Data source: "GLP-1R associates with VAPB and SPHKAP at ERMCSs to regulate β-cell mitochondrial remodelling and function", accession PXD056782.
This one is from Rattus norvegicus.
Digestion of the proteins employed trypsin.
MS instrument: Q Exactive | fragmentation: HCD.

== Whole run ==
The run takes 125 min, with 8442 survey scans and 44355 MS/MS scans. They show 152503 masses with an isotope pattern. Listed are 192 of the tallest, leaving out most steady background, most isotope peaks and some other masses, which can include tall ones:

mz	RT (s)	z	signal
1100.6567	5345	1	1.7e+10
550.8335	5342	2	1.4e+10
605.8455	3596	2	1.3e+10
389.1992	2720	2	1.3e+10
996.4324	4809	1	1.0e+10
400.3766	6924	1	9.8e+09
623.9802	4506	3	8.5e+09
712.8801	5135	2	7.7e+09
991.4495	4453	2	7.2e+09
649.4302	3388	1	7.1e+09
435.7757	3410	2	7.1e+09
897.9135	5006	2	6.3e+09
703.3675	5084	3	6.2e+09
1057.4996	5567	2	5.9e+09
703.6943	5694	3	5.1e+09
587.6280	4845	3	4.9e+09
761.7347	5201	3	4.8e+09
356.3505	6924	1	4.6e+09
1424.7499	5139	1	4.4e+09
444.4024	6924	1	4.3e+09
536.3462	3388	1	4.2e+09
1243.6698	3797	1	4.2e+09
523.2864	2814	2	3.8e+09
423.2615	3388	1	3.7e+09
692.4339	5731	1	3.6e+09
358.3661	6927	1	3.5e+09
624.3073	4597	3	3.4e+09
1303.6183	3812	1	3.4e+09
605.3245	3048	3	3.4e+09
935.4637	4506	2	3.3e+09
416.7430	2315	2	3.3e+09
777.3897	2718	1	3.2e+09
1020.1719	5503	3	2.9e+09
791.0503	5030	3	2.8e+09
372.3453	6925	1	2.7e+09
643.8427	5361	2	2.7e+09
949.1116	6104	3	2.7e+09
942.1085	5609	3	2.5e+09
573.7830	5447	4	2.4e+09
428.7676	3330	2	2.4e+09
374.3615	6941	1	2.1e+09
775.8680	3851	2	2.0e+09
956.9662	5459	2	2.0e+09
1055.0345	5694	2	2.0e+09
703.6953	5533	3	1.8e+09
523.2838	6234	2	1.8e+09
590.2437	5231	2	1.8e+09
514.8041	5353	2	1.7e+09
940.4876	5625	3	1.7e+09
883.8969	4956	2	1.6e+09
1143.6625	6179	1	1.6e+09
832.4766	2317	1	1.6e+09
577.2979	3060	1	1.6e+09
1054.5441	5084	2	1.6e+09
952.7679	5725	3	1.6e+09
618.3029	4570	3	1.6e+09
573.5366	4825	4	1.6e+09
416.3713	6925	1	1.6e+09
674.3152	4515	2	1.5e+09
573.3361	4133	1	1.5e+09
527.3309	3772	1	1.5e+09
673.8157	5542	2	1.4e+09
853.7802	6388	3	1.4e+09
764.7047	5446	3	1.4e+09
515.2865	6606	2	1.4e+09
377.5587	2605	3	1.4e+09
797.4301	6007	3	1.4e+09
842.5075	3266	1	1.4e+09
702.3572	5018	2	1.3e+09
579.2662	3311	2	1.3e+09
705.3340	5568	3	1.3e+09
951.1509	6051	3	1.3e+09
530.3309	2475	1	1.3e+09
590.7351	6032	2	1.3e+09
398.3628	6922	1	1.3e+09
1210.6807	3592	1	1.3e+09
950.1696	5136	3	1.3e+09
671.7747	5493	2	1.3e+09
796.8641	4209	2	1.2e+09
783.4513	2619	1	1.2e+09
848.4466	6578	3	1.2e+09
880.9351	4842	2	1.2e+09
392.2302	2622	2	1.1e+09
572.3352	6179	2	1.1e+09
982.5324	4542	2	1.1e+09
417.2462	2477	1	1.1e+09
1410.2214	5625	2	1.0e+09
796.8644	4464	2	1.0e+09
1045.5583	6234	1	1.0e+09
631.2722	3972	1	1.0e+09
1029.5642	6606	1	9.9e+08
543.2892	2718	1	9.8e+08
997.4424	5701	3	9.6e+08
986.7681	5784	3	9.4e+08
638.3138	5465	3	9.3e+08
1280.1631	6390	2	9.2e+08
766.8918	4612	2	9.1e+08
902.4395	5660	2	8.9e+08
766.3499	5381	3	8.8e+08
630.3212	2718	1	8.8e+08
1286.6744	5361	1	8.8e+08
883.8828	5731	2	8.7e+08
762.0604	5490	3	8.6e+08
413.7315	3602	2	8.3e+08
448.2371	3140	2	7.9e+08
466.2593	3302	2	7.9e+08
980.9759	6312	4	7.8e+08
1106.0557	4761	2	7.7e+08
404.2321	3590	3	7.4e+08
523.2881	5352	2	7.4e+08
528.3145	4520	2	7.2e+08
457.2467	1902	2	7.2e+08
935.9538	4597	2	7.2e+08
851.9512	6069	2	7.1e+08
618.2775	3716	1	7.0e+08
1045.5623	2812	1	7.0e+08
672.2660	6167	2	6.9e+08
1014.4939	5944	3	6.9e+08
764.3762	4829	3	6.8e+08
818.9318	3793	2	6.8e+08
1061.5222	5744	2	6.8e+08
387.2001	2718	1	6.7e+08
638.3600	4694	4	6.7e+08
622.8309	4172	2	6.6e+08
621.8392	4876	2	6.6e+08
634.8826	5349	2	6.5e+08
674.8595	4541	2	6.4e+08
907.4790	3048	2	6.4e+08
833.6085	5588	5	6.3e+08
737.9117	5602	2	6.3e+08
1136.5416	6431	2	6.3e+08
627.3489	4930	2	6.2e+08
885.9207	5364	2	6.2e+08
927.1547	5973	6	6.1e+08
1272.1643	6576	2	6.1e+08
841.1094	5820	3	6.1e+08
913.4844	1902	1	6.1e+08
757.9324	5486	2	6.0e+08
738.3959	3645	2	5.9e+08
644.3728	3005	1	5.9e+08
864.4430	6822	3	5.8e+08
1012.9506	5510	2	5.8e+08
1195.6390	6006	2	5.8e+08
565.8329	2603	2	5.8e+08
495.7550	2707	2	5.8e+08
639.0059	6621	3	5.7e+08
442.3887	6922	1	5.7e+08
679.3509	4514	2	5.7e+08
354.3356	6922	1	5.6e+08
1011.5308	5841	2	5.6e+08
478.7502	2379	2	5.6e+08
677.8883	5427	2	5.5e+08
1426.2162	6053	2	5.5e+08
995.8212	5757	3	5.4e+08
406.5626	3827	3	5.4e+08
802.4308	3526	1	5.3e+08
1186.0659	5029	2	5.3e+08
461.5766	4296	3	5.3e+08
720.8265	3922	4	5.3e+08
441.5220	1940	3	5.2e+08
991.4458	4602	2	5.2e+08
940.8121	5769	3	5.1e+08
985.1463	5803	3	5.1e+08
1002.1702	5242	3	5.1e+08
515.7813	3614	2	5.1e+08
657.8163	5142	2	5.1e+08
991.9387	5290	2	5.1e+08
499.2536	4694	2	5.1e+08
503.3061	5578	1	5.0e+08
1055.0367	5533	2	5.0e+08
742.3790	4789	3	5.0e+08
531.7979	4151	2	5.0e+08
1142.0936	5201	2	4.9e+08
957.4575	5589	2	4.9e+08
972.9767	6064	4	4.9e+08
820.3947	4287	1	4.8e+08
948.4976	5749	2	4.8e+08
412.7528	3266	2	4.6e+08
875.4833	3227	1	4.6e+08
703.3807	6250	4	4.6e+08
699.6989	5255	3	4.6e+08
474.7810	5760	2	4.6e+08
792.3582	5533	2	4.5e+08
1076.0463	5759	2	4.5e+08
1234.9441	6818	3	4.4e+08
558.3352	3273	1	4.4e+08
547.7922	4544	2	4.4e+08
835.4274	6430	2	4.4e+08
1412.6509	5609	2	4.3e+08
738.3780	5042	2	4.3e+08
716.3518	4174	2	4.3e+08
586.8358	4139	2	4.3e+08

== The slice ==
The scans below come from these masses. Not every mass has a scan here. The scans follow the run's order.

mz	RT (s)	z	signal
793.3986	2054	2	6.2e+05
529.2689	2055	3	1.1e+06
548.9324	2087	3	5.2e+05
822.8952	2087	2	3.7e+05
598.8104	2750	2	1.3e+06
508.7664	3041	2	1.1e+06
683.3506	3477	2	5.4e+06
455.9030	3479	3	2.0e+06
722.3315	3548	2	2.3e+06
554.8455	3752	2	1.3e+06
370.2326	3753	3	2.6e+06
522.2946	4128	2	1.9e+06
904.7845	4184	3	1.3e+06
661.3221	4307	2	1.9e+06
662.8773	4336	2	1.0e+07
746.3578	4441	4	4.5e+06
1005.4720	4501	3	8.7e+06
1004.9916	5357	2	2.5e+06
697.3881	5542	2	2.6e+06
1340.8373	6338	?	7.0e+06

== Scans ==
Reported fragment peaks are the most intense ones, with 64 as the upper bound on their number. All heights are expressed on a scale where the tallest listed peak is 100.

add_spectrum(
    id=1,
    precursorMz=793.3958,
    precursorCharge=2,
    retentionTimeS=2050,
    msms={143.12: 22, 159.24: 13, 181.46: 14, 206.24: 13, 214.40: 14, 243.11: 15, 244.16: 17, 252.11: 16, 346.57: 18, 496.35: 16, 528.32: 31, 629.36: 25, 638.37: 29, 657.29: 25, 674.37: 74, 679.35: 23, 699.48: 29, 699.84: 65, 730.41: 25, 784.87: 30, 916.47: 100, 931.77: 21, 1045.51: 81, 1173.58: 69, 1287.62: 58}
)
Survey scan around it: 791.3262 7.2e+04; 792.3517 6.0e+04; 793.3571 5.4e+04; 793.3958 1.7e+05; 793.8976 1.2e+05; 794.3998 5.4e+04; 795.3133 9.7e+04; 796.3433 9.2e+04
Fragment annotation: 244.16 y2 +PK, 528.32 y5 +GAR, 629.36 y6 +T, 730.41 y7 +T, 916.47 y9 +GE, 1045.51 y10 +E, 1173.58 y11 +Q, 1287.62 y12 +N, 699.84 y13-NH3++, 143.12 a2, 784.87 precursor-NH3++, 243.11 int. QN
Likeliest peptide: GIQNQEGETTGARPK
Est. probability: 0.90

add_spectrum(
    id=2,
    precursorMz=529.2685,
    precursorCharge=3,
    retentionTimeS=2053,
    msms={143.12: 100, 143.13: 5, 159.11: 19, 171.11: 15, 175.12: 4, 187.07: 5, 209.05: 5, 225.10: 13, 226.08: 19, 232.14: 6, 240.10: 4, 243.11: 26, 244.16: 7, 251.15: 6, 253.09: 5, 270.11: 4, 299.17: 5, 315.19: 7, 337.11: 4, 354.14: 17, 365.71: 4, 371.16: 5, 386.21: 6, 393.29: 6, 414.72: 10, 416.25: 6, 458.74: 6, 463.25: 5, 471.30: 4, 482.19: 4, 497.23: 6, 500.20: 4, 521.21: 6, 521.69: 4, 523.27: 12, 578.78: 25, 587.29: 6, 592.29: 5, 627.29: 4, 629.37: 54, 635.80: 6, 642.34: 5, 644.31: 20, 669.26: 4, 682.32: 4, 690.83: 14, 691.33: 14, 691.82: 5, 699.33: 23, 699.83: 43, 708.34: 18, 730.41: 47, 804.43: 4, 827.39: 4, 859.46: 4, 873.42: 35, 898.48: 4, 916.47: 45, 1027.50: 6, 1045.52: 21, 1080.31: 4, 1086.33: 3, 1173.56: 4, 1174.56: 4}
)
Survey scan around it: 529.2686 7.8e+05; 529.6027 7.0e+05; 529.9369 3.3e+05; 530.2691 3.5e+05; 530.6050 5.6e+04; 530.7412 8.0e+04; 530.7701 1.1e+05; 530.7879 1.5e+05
Same neutral mass as scan 1, in a different charge state and at about the same time. Shared peaks include scan 1's y2, y6, y7, y9, y10 and y11.
Fragment annotation: 244.16 y2 +PK, 471.30 y4 +AR, 629.37 y6 +TG, 315.19 y6++, 730.41 y7 +T, 365.71 y7++, 859.46 y8 +E, 916.47 y9 +G, 458.74 y9++, 1045.52 y10 +E, 523.27 y10++, 1173.56 y11 +Q, 587.29 y11++, 644.31 y12++ +N, 708.34 y13++ +Q, 171.11 b2 +GI, 299.17 b3 +Q, 1027.50 y10-H2O, 578.78 y11-NH3++, 635.80 y12-NH3++, 699.33 y13-H2O++, 699.83 y13-NH3++, 143.12 a2, 187.07 int. EG, 243.11 int. QN, 371.16 int. QNQ, 386.21 int. TGAR, 1174.56 y11 iso1
Likeliest peptide: GIQNQEGETTGARPK
Est. probability: 0.99

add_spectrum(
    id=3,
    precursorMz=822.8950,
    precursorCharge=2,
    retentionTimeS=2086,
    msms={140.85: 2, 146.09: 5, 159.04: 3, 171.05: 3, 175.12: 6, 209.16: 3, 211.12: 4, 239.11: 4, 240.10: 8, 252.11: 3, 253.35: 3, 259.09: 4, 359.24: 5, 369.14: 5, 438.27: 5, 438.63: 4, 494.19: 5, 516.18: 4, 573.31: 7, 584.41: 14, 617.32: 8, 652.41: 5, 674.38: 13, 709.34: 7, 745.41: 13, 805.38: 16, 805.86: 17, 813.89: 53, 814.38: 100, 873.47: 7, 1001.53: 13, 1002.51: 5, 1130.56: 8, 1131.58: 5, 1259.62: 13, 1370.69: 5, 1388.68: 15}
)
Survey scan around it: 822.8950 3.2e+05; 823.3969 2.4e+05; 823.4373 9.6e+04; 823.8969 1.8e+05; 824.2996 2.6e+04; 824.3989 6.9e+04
Fragment annotation: 175.12 y1 +R, 359.24 y3 +LA, 617.32 y5 +EE, 745.41 y6 +K, 873.47 y7 +Q, 1001.53 y8 +Q, 1130.56 y9 +E, 1259.62 y10 +E, 1388.68 y11 +E, 239.11 b2-H2O, 240.10 b2-NH3, 369.14 b3-NH3, 813.89 precursor-H2O++, 814.38 precursor-NH3++, 259.09 int. EE
Likeliest peptide: QQEEEQQKEELAR
Est. probability: 0.99

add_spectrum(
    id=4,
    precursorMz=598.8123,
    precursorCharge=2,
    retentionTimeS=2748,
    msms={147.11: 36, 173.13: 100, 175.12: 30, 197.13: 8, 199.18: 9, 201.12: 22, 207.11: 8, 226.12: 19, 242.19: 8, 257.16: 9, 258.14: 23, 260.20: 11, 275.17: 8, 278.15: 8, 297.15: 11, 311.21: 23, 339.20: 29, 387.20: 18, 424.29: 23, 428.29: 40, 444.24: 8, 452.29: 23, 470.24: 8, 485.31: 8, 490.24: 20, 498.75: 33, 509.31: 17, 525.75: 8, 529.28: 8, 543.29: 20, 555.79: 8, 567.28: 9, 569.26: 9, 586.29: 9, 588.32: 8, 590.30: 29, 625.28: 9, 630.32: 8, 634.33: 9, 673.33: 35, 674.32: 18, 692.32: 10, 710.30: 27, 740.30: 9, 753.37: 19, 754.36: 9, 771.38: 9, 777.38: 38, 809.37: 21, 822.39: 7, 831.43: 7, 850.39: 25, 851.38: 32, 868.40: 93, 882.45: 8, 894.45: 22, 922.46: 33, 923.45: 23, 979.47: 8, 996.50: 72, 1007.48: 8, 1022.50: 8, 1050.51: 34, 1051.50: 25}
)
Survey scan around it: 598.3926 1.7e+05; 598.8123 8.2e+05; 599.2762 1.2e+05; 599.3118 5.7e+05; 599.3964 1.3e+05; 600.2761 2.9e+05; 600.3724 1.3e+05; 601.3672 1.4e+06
Fragment annotation: 147.11 y1 +K, 275.17 y2 +Q, 753.37 y6, 868.40 y7 +D, 996.50 y8 +K, 498.75 y8++, 201.12 b2 +SL, 444.24 b4 +KD, 710.30 b6 +ED[Cation:Na], 809.37 b7 +V, 922.46 b8 +L, 1050.51 b9 +Q, 525.75 b9++, 257.16 y2-H2O, 258.14 y2-NH3, 850.39 y7-H2O, 851.38 y7-NH3, 979.47 y8-NH3, 490.24 y8-NH3++, 311.21 b3-H2O, 173.13 a2, 894.45 a8, 590.30 precursor-NH3++, 242.19 int. LK
Likeliest peptide: SLKDEDVLQK and a sodium ion in place of a proton (+21.982 Da), position not fixed by the fragments
Est. probability: 0.90

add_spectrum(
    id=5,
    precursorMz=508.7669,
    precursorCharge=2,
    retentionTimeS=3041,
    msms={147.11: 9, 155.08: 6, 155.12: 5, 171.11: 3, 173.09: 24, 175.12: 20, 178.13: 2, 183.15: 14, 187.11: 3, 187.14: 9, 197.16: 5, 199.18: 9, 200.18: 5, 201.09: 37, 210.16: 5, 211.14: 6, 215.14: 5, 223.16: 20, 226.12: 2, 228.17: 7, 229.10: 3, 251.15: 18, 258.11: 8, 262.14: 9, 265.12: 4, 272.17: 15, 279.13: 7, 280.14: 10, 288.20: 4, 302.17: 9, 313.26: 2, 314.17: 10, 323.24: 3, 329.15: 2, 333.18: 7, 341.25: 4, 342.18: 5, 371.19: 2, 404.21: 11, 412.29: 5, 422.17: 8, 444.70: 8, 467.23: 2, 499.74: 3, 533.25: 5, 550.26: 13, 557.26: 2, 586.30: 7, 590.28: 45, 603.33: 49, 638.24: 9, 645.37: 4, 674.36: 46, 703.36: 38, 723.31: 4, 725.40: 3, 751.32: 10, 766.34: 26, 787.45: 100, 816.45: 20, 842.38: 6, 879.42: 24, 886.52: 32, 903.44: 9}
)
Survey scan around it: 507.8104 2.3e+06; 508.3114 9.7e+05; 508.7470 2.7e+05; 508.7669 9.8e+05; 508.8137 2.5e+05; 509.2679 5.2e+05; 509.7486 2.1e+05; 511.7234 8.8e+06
Fragment annotation: 147.11 y1 +K, 262.14 y2 +D, 333.18 y3 +A, 404.21 y4 +A, 590.28 y6 +GE, 703.36 y7 +L, 816.45 y8 +I, 201.09 b2 +AE, 314.17 b3 +I, 173.09 a2, 258.11 int. GEA, 329.15 int. GEAA, 371.19 int. LGEA
Likeliest peptide: AEILGEAADK
Est. probability: 0.99

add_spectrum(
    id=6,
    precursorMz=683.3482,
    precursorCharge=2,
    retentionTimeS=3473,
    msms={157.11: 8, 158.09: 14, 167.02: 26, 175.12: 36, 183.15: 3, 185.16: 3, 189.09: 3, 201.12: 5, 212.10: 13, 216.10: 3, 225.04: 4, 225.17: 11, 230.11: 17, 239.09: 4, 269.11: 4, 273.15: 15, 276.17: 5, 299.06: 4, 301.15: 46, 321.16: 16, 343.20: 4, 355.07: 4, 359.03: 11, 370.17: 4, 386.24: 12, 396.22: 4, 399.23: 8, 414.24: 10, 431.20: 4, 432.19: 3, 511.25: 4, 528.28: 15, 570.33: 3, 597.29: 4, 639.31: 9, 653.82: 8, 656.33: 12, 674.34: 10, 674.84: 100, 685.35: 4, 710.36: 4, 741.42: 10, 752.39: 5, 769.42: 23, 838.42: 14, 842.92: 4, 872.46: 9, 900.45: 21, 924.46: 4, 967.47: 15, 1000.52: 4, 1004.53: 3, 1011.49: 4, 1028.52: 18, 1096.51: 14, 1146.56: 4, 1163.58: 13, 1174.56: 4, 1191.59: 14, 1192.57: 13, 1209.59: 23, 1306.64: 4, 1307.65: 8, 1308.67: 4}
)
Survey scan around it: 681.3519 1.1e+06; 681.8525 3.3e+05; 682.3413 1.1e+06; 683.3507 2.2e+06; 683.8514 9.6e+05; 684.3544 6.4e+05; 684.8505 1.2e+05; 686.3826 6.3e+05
Fragment annotation: 175.12 y1 +R, 597.29 y4 +MQY, 710.36 y5 +L, 838.42 y6 +Q, 967.47 y7 +E, 1096.51 y8 +E, 1209.59 y9 +L, 399.23 b3 +RLE, 528.28 b4 +E, 656.33 b5 +Q, 769.42 b6 +L, 900.45 b7 +M, 1028.52 b8 +Q, 1191.59 b9 +Y, 157.11 y1-H2O, 158.09 y1-NH3, 321.16 y2-NH3, 1192.57 y9-NH3, 511.25 b4-NH3, 639.31 b5-NH3, 752.39 b6-NH3, 1011.49 b8-NH3, 1174.56 b9-NH3, 741.42 a6, 872.46 a7, 1000.52 a8, 1163.58 a9, 674.34 precursor-H2O++, 674.84 precursor-NH3++
Likeliest peptide: RLEEQLMQYR
Est. probability: 0.99

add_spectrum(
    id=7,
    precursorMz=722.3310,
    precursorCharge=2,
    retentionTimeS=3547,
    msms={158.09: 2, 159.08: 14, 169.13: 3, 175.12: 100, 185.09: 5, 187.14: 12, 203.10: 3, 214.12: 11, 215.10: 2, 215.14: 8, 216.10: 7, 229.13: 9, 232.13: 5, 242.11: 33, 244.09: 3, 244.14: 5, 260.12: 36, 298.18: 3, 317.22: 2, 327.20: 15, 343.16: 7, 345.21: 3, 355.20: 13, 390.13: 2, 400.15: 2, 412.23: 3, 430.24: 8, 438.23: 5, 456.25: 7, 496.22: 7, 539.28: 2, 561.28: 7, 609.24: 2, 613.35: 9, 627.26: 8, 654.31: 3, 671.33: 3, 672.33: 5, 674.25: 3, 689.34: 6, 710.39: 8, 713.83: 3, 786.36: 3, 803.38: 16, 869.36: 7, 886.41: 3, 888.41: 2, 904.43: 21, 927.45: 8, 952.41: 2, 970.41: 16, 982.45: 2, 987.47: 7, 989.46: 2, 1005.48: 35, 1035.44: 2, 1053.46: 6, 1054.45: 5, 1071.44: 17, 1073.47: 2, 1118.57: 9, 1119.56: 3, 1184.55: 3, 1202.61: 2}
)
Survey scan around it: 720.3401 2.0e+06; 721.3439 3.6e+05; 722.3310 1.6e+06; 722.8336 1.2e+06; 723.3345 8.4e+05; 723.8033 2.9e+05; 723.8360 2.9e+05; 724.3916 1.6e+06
Fragment annotation: 175.12 y1 +R, 496.22 y4 +SVC[Dioxidation], 627.26 y5 +M, 869.36 y7 +NQ, 970.41 y8 +T, 1184.55 y10 +LT, 159.08 b2 +TG, 260.12 b3 +T, 158.09 y1-NH3, 952.41 y8-H2O, 242.11 b3-H2O, 355.20 b4-H2O, 456.25 b5-H2O, 232.13 a3, 185.09 int. TT-H2O, 187.14 int. TL-CO, 203.10 int. TT, 215.14 int. TL, 216.10 int. TN
Likeliest peptide: TGTLTTNQMSVC[Dioxidation]R
Est. probability: 0.85

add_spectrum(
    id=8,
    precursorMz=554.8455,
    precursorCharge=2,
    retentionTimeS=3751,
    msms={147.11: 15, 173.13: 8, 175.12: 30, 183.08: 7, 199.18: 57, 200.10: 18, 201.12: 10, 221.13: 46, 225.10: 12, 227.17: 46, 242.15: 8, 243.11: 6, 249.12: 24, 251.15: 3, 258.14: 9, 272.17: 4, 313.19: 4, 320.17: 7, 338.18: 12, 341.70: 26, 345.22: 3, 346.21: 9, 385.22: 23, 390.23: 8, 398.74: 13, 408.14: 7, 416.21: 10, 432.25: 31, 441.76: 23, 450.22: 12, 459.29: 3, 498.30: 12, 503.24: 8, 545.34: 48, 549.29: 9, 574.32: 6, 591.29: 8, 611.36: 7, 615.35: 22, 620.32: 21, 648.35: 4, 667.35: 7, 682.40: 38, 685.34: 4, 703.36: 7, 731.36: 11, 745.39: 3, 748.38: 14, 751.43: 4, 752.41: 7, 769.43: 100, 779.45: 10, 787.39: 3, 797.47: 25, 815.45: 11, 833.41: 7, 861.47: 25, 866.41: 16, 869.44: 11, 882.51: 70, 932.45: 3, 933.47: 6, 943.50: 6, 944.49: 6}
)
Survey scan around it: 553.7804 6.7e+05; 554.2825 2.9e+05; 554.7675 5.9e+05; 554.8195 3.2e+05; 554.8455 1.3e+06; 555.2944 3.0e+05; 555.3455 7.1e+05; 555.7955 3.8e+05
Fragment annotation: 175.12 y1 +R, 345.22 y3 +GI, 432.25 y4 +S, 545.34 y5 +L, 682.40 y6 +H, 341.70 y6++, 769.43 y7 +S, 385.22 y7++, 882.51 y8 +I, 441.76 y8++, 498.30 y9++ +L, 227.17 b2 +LL, 751.43 y7-H2O, 199.18 a2, 173.13 int. IS-CO, 201.12 int. IS, 225.10 int. SH, 251.15 int. HL, 258.14 int. LSG, 320.17 int. ISH-H2O, 338.18 int. ISH
Likeliest peptide: LLISHLSGIR
Est. probability: 0.99

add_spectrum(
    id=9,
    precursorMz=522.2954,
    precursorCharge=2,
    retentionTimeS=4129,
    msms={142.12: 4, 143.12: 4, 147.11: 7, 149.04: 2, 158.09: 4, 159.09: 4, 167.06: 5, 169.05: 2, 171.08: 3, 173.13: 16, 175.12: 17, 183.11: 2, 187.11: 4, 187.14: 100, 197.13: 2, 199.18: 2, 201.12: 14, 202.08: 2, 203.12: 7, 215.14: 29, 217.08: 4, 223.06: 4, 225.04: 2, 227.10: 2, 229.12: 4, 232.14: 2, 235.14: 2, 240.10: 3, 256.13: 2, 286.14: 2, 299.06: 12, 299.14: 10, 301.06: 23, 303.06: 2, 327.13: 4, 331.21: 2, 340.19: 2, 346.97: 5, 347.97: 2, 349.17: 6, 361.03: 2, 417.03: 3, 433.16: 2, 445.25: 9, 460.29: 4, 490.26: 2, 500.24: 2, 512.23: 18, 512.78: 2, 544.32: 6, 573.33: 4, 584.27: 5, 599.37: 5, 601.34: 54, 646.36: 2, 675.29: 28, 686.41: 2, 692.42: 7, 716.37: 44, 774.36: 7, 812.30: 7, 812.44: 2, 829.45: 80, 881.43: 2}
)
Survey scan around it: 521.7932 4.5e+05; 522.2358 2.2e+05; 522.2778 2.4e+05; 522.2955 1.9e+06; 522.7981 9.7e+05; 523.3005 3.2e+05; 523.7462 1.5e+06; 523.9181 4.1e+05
Fragment annotation: 175.12 y1 +R, 232.14 y2 +G, 331.21 y3 +V, 445.25 y4 +N, 544.32 y5 +V, 601.34 y6 +G, 716.37 y7 +D, 829.45 y8 +L, 215.14 b2 +TI, 158.09 y1-NH3, 197.13 b2-H2O, 187.14 a2, 201.12 int. LD-CO, 229.12 int. LD, 286.14 int. LDG
Likeliest peptide: TILDGVNVGR
Est. probability: 0.99

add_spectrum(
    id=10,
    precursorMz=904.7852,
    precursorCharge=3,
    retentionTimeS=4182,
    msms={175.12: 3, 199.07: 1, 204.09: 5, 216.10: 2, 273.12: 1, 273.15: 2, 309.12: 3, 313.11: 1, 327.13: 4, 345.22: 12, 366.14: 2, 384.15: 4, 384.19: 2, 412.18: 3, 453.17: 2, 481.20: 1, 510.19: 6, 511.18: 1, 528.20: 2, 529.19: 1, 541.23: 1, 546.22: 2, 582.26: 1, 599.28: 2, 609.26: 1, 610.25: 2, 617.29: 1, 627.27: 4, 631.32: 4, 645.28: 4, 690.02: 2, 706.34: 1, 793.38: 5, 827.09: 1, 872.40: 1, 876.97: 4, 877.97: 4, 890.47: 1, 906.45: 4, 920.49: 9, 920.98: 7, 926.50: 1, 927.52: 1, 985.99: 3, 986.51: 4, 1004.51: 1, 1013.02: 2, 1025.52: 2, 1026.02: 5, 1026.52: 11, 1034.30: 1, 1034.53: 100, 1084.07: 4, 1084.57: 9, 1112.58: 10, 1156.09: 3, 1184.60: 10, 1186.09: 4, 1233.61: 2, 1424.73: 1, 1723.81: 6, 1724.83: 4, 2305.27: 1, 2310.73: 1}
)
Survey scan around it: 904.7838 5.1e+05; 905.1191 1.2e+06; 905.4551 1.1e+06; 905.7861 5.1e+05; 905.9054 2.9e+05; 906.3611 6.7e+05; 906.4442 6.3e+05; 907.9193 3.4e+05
Fragment annotation: 175.12 y1 +R, 345.22 y3 +LG, 926.50 y8, 876.97 y16++, 920.49 y17++ +S, 1034.53 y19++ +PM, 1084.07 y20++ +V, 1112.58 y21++ +G, 1156.09 y22++ +S, 1184.60 y23++ +G, 546.22 b6, 645.28 b7 +V, 1025.52 y19-H2O++, 1026.02 y19-NH3++, 199.07 b2-H2O, 327.13 b3-H2O, 384.15 b4-H2O, 528.20 b6-H2O, 529.19 b6-NH3, 627.27 b7-H2O, 617.29 a7, 216.10 int. SQ, 273.12 int. SQG, 1026.52 y19-NH3++ iso1, 1084.57 y20++ iso1
Likeliest peptide: ESQGSGVPMSGPNLSTTRPIQQDLGR
Est. probability: 0.90

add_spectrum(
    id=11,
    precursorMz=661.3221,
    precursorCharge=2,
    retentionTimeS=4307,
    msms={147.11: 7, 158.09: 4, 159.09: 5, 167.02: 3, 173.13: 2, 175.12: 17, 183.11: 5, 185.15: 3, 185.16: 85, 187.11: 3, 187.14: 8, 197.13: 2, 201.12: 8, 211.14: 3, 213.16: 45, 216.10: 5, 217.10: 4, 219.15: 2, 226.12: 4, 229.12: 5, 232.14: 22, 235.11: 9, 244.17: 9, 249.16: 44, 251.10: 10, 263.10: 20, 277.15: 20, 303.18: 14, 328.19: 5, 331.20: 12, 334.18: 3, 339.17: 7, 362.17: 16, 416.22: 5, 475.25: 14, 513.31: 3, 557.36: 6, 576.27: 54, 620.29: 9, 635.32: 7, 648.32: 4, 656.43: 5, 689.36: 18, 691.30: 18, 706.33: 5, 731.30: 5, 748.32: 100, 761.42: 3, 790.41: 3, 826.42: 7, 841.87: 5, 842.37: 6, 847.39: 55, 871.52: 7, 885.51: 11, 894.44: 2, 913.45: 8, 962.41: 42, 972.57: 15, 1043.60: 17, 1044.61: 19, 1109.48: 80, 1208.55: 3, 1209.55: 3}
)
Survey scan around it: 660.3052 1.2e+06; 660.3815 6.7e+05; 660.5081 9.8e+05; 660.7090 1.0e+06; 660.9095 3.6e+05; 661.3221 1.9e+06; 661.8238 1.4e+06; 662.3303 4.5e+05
Fragment annotation: 175.12 y1 +R, 303.18 y2 +Q, 576.27 y5 +GSE, 691.30 y6 +D, 748.32 y7 +G, 847.39 y8 +V, 962.41 y9 +D, 1109.48 y10 +F, 1208.55 y11 +V, 213.16 b2 +LV, 475.25 b4 +FD, 158.09 y1-NH3, 731.30 y7-NH3, 185.16 a2, 235.11 int. FD-CO, 263.10 int. FD, 362.17 int. VFD, 1209.55 y11 iso1
Likeliest peptide: LVFDVGDGSEQR
Est. probability: 0.99

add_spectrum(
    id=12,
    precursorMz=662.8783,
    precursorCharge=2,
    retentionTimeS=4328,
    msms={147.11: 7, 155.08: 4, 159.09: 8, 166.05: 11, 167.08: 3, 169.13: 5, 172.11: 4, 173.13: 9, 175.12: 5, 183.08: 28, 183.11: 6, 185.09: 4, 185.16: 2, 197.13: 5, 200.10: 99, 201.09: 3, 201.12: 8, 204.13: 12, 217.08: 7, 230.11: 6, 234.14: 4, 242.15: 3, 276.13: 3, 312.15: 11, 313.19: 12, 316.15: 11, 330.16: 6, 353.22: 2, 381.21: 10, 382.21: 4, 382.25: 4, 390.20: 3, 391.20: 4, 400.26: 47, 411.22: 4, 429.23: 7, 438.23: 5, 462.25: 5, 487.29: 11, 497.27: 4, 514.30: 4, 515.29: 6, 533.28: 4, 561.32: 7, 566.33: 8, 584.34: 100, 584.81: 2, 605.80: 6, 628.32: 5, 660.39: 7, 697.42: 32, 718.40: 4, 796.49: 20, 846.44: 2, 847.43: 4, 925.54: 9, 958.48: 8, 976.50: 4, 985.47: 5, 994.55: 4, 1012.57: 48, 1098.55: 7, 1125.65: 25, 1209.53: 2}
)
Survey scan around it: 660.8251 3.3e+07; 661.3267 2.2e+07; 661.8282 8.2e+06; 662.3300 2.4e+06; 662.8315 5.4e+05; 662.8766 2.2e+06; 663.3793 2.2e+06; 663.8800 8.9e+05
Fragment annotation: 147.11 y1 +K, 204.13 y2 +G, 400.26 y4 +PV, 487.29 y5 +S, 584.34 y6 +P, 697.42 y7 +L, 796.49 y8 +V, 925.54 y9 +E, 1012.57 y10 +S, 1125.65 y11 +I, 200.10 b2 +AQ, 313.19 b3 +I, 628.32 b6 +SEV, 382.25 y4-H2O, 566.33 y6-H2O, 994.55 y10-H2O, 183.08 b2-NH3, 382.21 b4-H2O, 172.11 a2, 167.08 int. PS-H2O, 169.13 int. PV-CO, 173.13 int. IS-CO, 183.11 int. IS-H2O, 185.09 int. PS, 197.13 int. PV, 201.12 int. IS, 217.08 int. SE, 242.15 int. QI, 312.15 int. ISE-H2O, 316.15 int. SEV, 330.16 int. ISE, 381.21 int. PSPV, 429.23 int. ISEV, 438.23 int. PSPVG
Likeliest peptide: AQISEVLPSPVGK
Est. probability: 0.99

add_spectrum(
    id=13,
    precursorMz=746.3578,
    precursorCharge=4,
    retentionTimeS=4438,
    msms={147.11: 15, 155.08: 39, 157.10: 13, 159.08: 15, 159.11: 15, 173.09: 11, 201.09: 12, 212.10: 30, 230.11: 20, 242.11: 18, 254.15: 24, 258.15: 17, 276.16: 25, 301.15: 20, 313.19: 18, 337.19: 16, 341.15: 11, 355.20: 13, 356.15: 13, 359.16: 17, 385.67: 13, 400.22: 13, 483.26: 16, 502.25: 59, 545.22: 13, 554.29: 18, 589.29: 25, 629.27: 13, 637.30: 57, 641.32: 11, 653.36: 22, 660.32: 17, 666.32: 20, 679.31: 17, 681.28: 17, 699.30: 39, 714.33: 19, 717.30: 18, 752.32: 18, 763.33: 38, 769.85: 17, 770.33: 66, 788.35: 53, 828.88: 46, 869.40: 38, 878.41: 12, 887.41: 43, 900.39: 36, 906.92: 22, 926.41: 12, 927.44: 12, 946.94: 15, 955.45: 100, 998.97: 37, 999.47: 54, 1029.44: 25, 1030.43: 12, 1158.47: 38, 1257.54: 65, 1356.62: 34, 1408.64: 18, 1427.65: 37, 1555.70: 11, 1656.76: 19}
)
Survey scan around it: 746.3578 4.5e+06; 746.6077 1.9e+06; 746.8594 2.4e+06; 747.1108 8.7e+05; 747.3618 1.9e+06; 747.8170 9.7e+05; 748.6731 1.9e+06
Fragment annotation: 147.11 y1 +K, 276.16 y2 +E, 502.25 y4 +PE, 589.29 y5 +S, 660.32 y6 +A, 763.33 y7 +C, 900.39 y8 +H, 1029.44 y9 +E, 1158.47 y10 +E, 1257.54 y11 +V, 629.27 y11++, 1356.62 y12 +V, 1427.65 y13 +A, 714.33 y13++, 1555.70 y14 +Q, 1656.76 y15 +T, 828.88 y15++, 878.41 y16++ +V, 906.92 y17++ +G, 955.45 y18++ +P, 637.30 y18+++, 998.97 y19++ +S, 666.32 y19+++, 159.08 b2 +AS, 230.11 b3 +A, 359.16 b4 +E, 545.22 b6 +GE, 717.30 b8 +AT, 788.35 b9 +A, 887.41 b10 +V, 258.15 y2-H2O, 769.85 y14-NH3++, 946.94 y18-NH3++, 212.10 b3-H2O, 341.15 b4-H2O, 699.30 b8-H2O, 770.33 b9-H2O, 869.40 b10-H2O, 155.08 int. PG, 157.10 int. GV, 173.09 int. AT, 201.09 int. AE, 242.11 int. SPG, 254.15 int. PGV, 301.15 int. TQA, 355.20 int. PGVT, 356.15 int. PEE, 400.22 int. VTQA, 483.26 int. PGVTQ, 554.29 int. PGVTQA, 999.47 y19++ iso1
Likeliest peptide: ASAEGEATAVVSPGVTQAVVEEHCASPEEK
Est. probability: 0.99

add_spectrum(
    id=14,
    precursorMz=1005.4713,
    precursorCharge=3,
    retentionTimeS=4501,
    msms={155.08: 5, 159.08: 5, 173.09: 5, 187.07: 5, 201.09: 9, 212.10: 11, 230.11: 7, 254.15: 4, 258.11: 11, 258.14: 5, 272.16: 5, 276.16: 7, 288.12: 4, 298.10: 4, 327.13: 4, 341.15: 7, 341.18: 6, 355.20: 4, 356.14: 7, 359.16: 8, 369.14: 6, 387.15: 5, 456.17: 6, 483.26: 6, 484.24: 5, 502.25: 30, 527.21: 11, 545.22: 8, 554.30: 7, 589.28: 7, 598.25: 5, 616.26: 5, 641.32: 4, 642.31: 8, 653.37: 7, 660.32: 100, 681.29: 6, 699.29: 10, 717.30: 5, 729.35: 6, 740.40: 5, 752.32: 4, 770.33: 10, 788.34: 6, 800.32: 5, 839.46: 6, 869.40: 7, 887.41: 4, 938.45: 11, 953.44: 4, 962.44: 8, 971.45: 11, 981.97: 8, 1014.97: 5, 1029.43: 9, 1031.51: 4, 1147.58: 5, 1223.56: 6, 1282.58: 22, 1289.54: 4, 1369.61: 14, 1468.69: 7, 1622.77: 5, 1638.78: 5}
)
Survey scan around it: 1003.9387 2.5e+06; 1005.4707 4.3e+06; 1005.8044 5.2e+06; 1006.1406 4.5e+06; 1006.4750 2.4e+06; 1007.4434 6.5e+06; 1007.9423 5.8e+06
Fragment annotation: 276.16 y2 +EK, 502.25 y4 +PE, 589.28 y5 +S, 660.32 y6 +A, 1289.54 y11, 971.45 y18++, 1014.97 y19++ +S, 159.08 b2 +AS, 230.11 b3 +A, 359.16 b4 +E, 545.22 b6 +GE, 616.26 b7 +A, 717.30 b8 +T, 788.34 b9 +A, 887.41 b10 +V, 258.14 y2-H2O, 484.24 y4-H2O, 642.31 y6-H2O, 962.44 y18-H2O++, 212.10 b3-H2O, 341.15 b4-H2O, 527.21 b6-H2O, 598.25 b7-H2O, 699.29 b8-H2O, 770.33 b9-H2O, 869.40 b10-H2O, 155.08 int. PG, 173.09 int. AT, 187.07 int. EG, 201.09 int. AE, 254.15 int. PGV, 258.11 int. AEG, 272.16 int. TAV, 288.12 int. SAE, 341.18 int. VSPG, 355.20 int. PGVT, 356.14 int. PEE, 387.15 int. AEGE, 483.26 int. PGVTQ, 554.30 int. PGVTQA
Likeliest peptide: ASAEGEATAVVSPGVTQAVVEEHC[Dioxidation]ASPEEK
Est. probability: 0.35

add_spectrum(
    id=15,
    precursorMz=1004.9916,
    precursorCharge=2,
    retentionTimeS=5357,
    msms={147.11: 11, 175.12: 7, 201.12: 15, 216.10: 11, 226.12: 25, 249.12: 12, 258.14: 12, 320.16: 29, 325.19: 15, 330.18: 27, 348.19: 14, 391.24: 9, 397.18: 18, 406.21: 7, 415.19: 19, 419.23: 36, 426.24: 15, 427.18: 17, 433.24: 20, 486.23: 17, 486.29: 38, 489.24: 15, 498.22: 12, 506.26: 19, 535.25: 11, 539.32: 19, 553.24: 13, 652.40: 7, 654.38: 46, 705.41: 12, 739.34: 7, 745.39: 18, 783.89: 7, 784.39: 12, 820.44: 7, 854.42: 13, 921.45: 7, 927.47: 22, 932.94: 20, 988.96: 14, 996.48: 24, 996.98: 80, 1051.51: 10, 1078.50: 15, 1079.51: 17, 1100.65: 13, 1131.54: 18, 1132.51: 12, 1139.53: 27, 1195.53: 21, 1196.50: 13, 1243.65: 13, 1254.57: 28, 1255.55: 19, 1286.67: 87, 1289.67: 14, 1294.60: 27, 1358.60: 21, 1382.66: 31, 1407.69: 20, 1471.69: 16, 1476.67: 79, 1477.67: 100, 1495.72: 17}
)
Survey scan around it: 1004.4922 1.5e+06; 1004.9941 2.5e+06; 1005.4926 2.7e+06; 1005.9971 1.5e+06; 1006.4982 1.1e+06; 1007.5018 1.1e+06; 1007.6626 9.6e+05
Fragment annotation: 147.11 y1 +K, 705.41 y7, 820.44 y8 +D, 1476.67 y14, 201.12 b2 +VT, 348.19 b3 +F, 419.23 b4 +A, 330.18 b3-H2O, 1477.67 y14 iso1
Likeliest peptide: VTFALPDDEAEDTSSLAVK as its M+1 isotope
Est. probability: 0.90

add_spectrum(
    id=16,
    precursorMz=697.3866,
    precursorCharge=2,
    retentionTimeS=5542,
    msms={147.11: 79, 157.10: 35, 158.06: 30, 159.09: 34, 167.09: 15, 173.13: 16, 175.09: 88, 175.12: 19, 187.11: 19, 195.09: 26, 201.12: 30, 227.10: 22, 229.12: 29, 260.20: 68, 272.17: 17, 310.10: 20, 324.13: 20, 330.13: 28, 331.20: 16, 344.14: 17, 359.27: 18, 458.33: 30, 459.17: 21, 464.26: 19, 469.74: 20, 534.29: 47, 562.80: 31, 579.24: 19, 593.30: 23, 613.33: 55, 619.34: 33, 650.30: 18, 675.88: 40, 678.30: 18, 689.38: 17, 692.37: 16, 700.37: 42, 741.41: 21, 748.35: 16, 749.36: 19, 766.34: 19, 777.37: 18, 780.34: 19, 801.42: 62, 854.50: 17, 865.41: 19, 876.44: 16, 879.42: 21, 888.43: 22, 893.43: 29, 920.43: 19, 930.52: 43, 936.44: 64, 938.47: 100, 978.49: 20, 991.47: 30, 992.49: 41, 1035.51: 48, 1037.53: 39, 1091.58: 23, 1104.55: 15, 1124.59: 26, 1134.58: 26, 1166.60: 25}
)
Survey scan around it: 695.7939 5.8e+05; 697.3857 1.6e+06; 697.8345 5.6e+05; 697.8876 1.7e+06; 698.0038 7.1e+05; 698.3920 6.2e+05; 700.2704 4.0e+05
Fragment annotation: 147.11 y1 +K, 260.20 y2 +I, 359.27 y3 +V, 458.33 y4 +V, 930.52 y8, 534.29 y9++ +H, 1124.59 y10 +G, 562.80 y10++, 619.34 y11++ +L, 157.10 b1 +[Carbamyl]-L, 464.26 b4 +LGH, 593.30 b5 +E, 692.37 b6 +V, 936.44 b8 +ED, 1035.51 b9 +V, 1134.58 b10 +V, 324.13 int. GHE, 344.14 int. VED
Likeliest peptide: [Carbamyl]-LLGHEVEDVVIK
Est. probability: 0.85

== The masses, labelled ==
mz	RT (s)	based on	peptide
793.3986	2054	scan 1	GIQNQEGETTGARPK
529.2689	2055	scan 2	GIQNQEGETTGARPK
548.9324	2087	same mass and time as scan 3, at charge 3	QQEEEQQKEELAR
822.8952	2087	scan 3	QQEEEQQKEELAR
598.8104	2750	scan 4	SLKDEDVLQK and a sodium ion in place of a proton (+21.982 Da), position not fixed by the fragments
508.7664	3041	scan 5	AEILGEAADK
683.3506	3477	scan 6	RLEEQLMQYR
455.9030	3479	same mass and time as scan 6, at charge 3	RLEEQLMQYR
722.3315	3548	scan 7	TGTLTTNQMSVC[Dioxidation]R
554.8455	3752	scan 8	LLISHLSGIR
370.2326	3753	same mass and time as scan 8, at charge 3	LLISHLSGIR
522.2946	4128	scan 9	TILDGVNVGR
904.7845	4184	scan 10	ESQGSGVPMSGPNLSTTRPIQQDLGR
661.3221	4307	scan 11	LVFDVGDGSEQR
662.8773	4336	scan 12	AQISEVLPSPVGK
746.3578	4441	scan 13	ASAEGEATAVVSPGVTQAVVEEHCASPEEK
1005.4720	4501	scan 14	ASAEGEATAVVSPGVTQAVVEEHC[Dioxidation]ASPEEK (only a guess)
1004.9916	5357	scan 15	VTFALPDDEAEDTSSLAVK as its M+1 isotope
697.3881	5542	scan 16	[Carbamyl]-LLGHEVEDVVIK
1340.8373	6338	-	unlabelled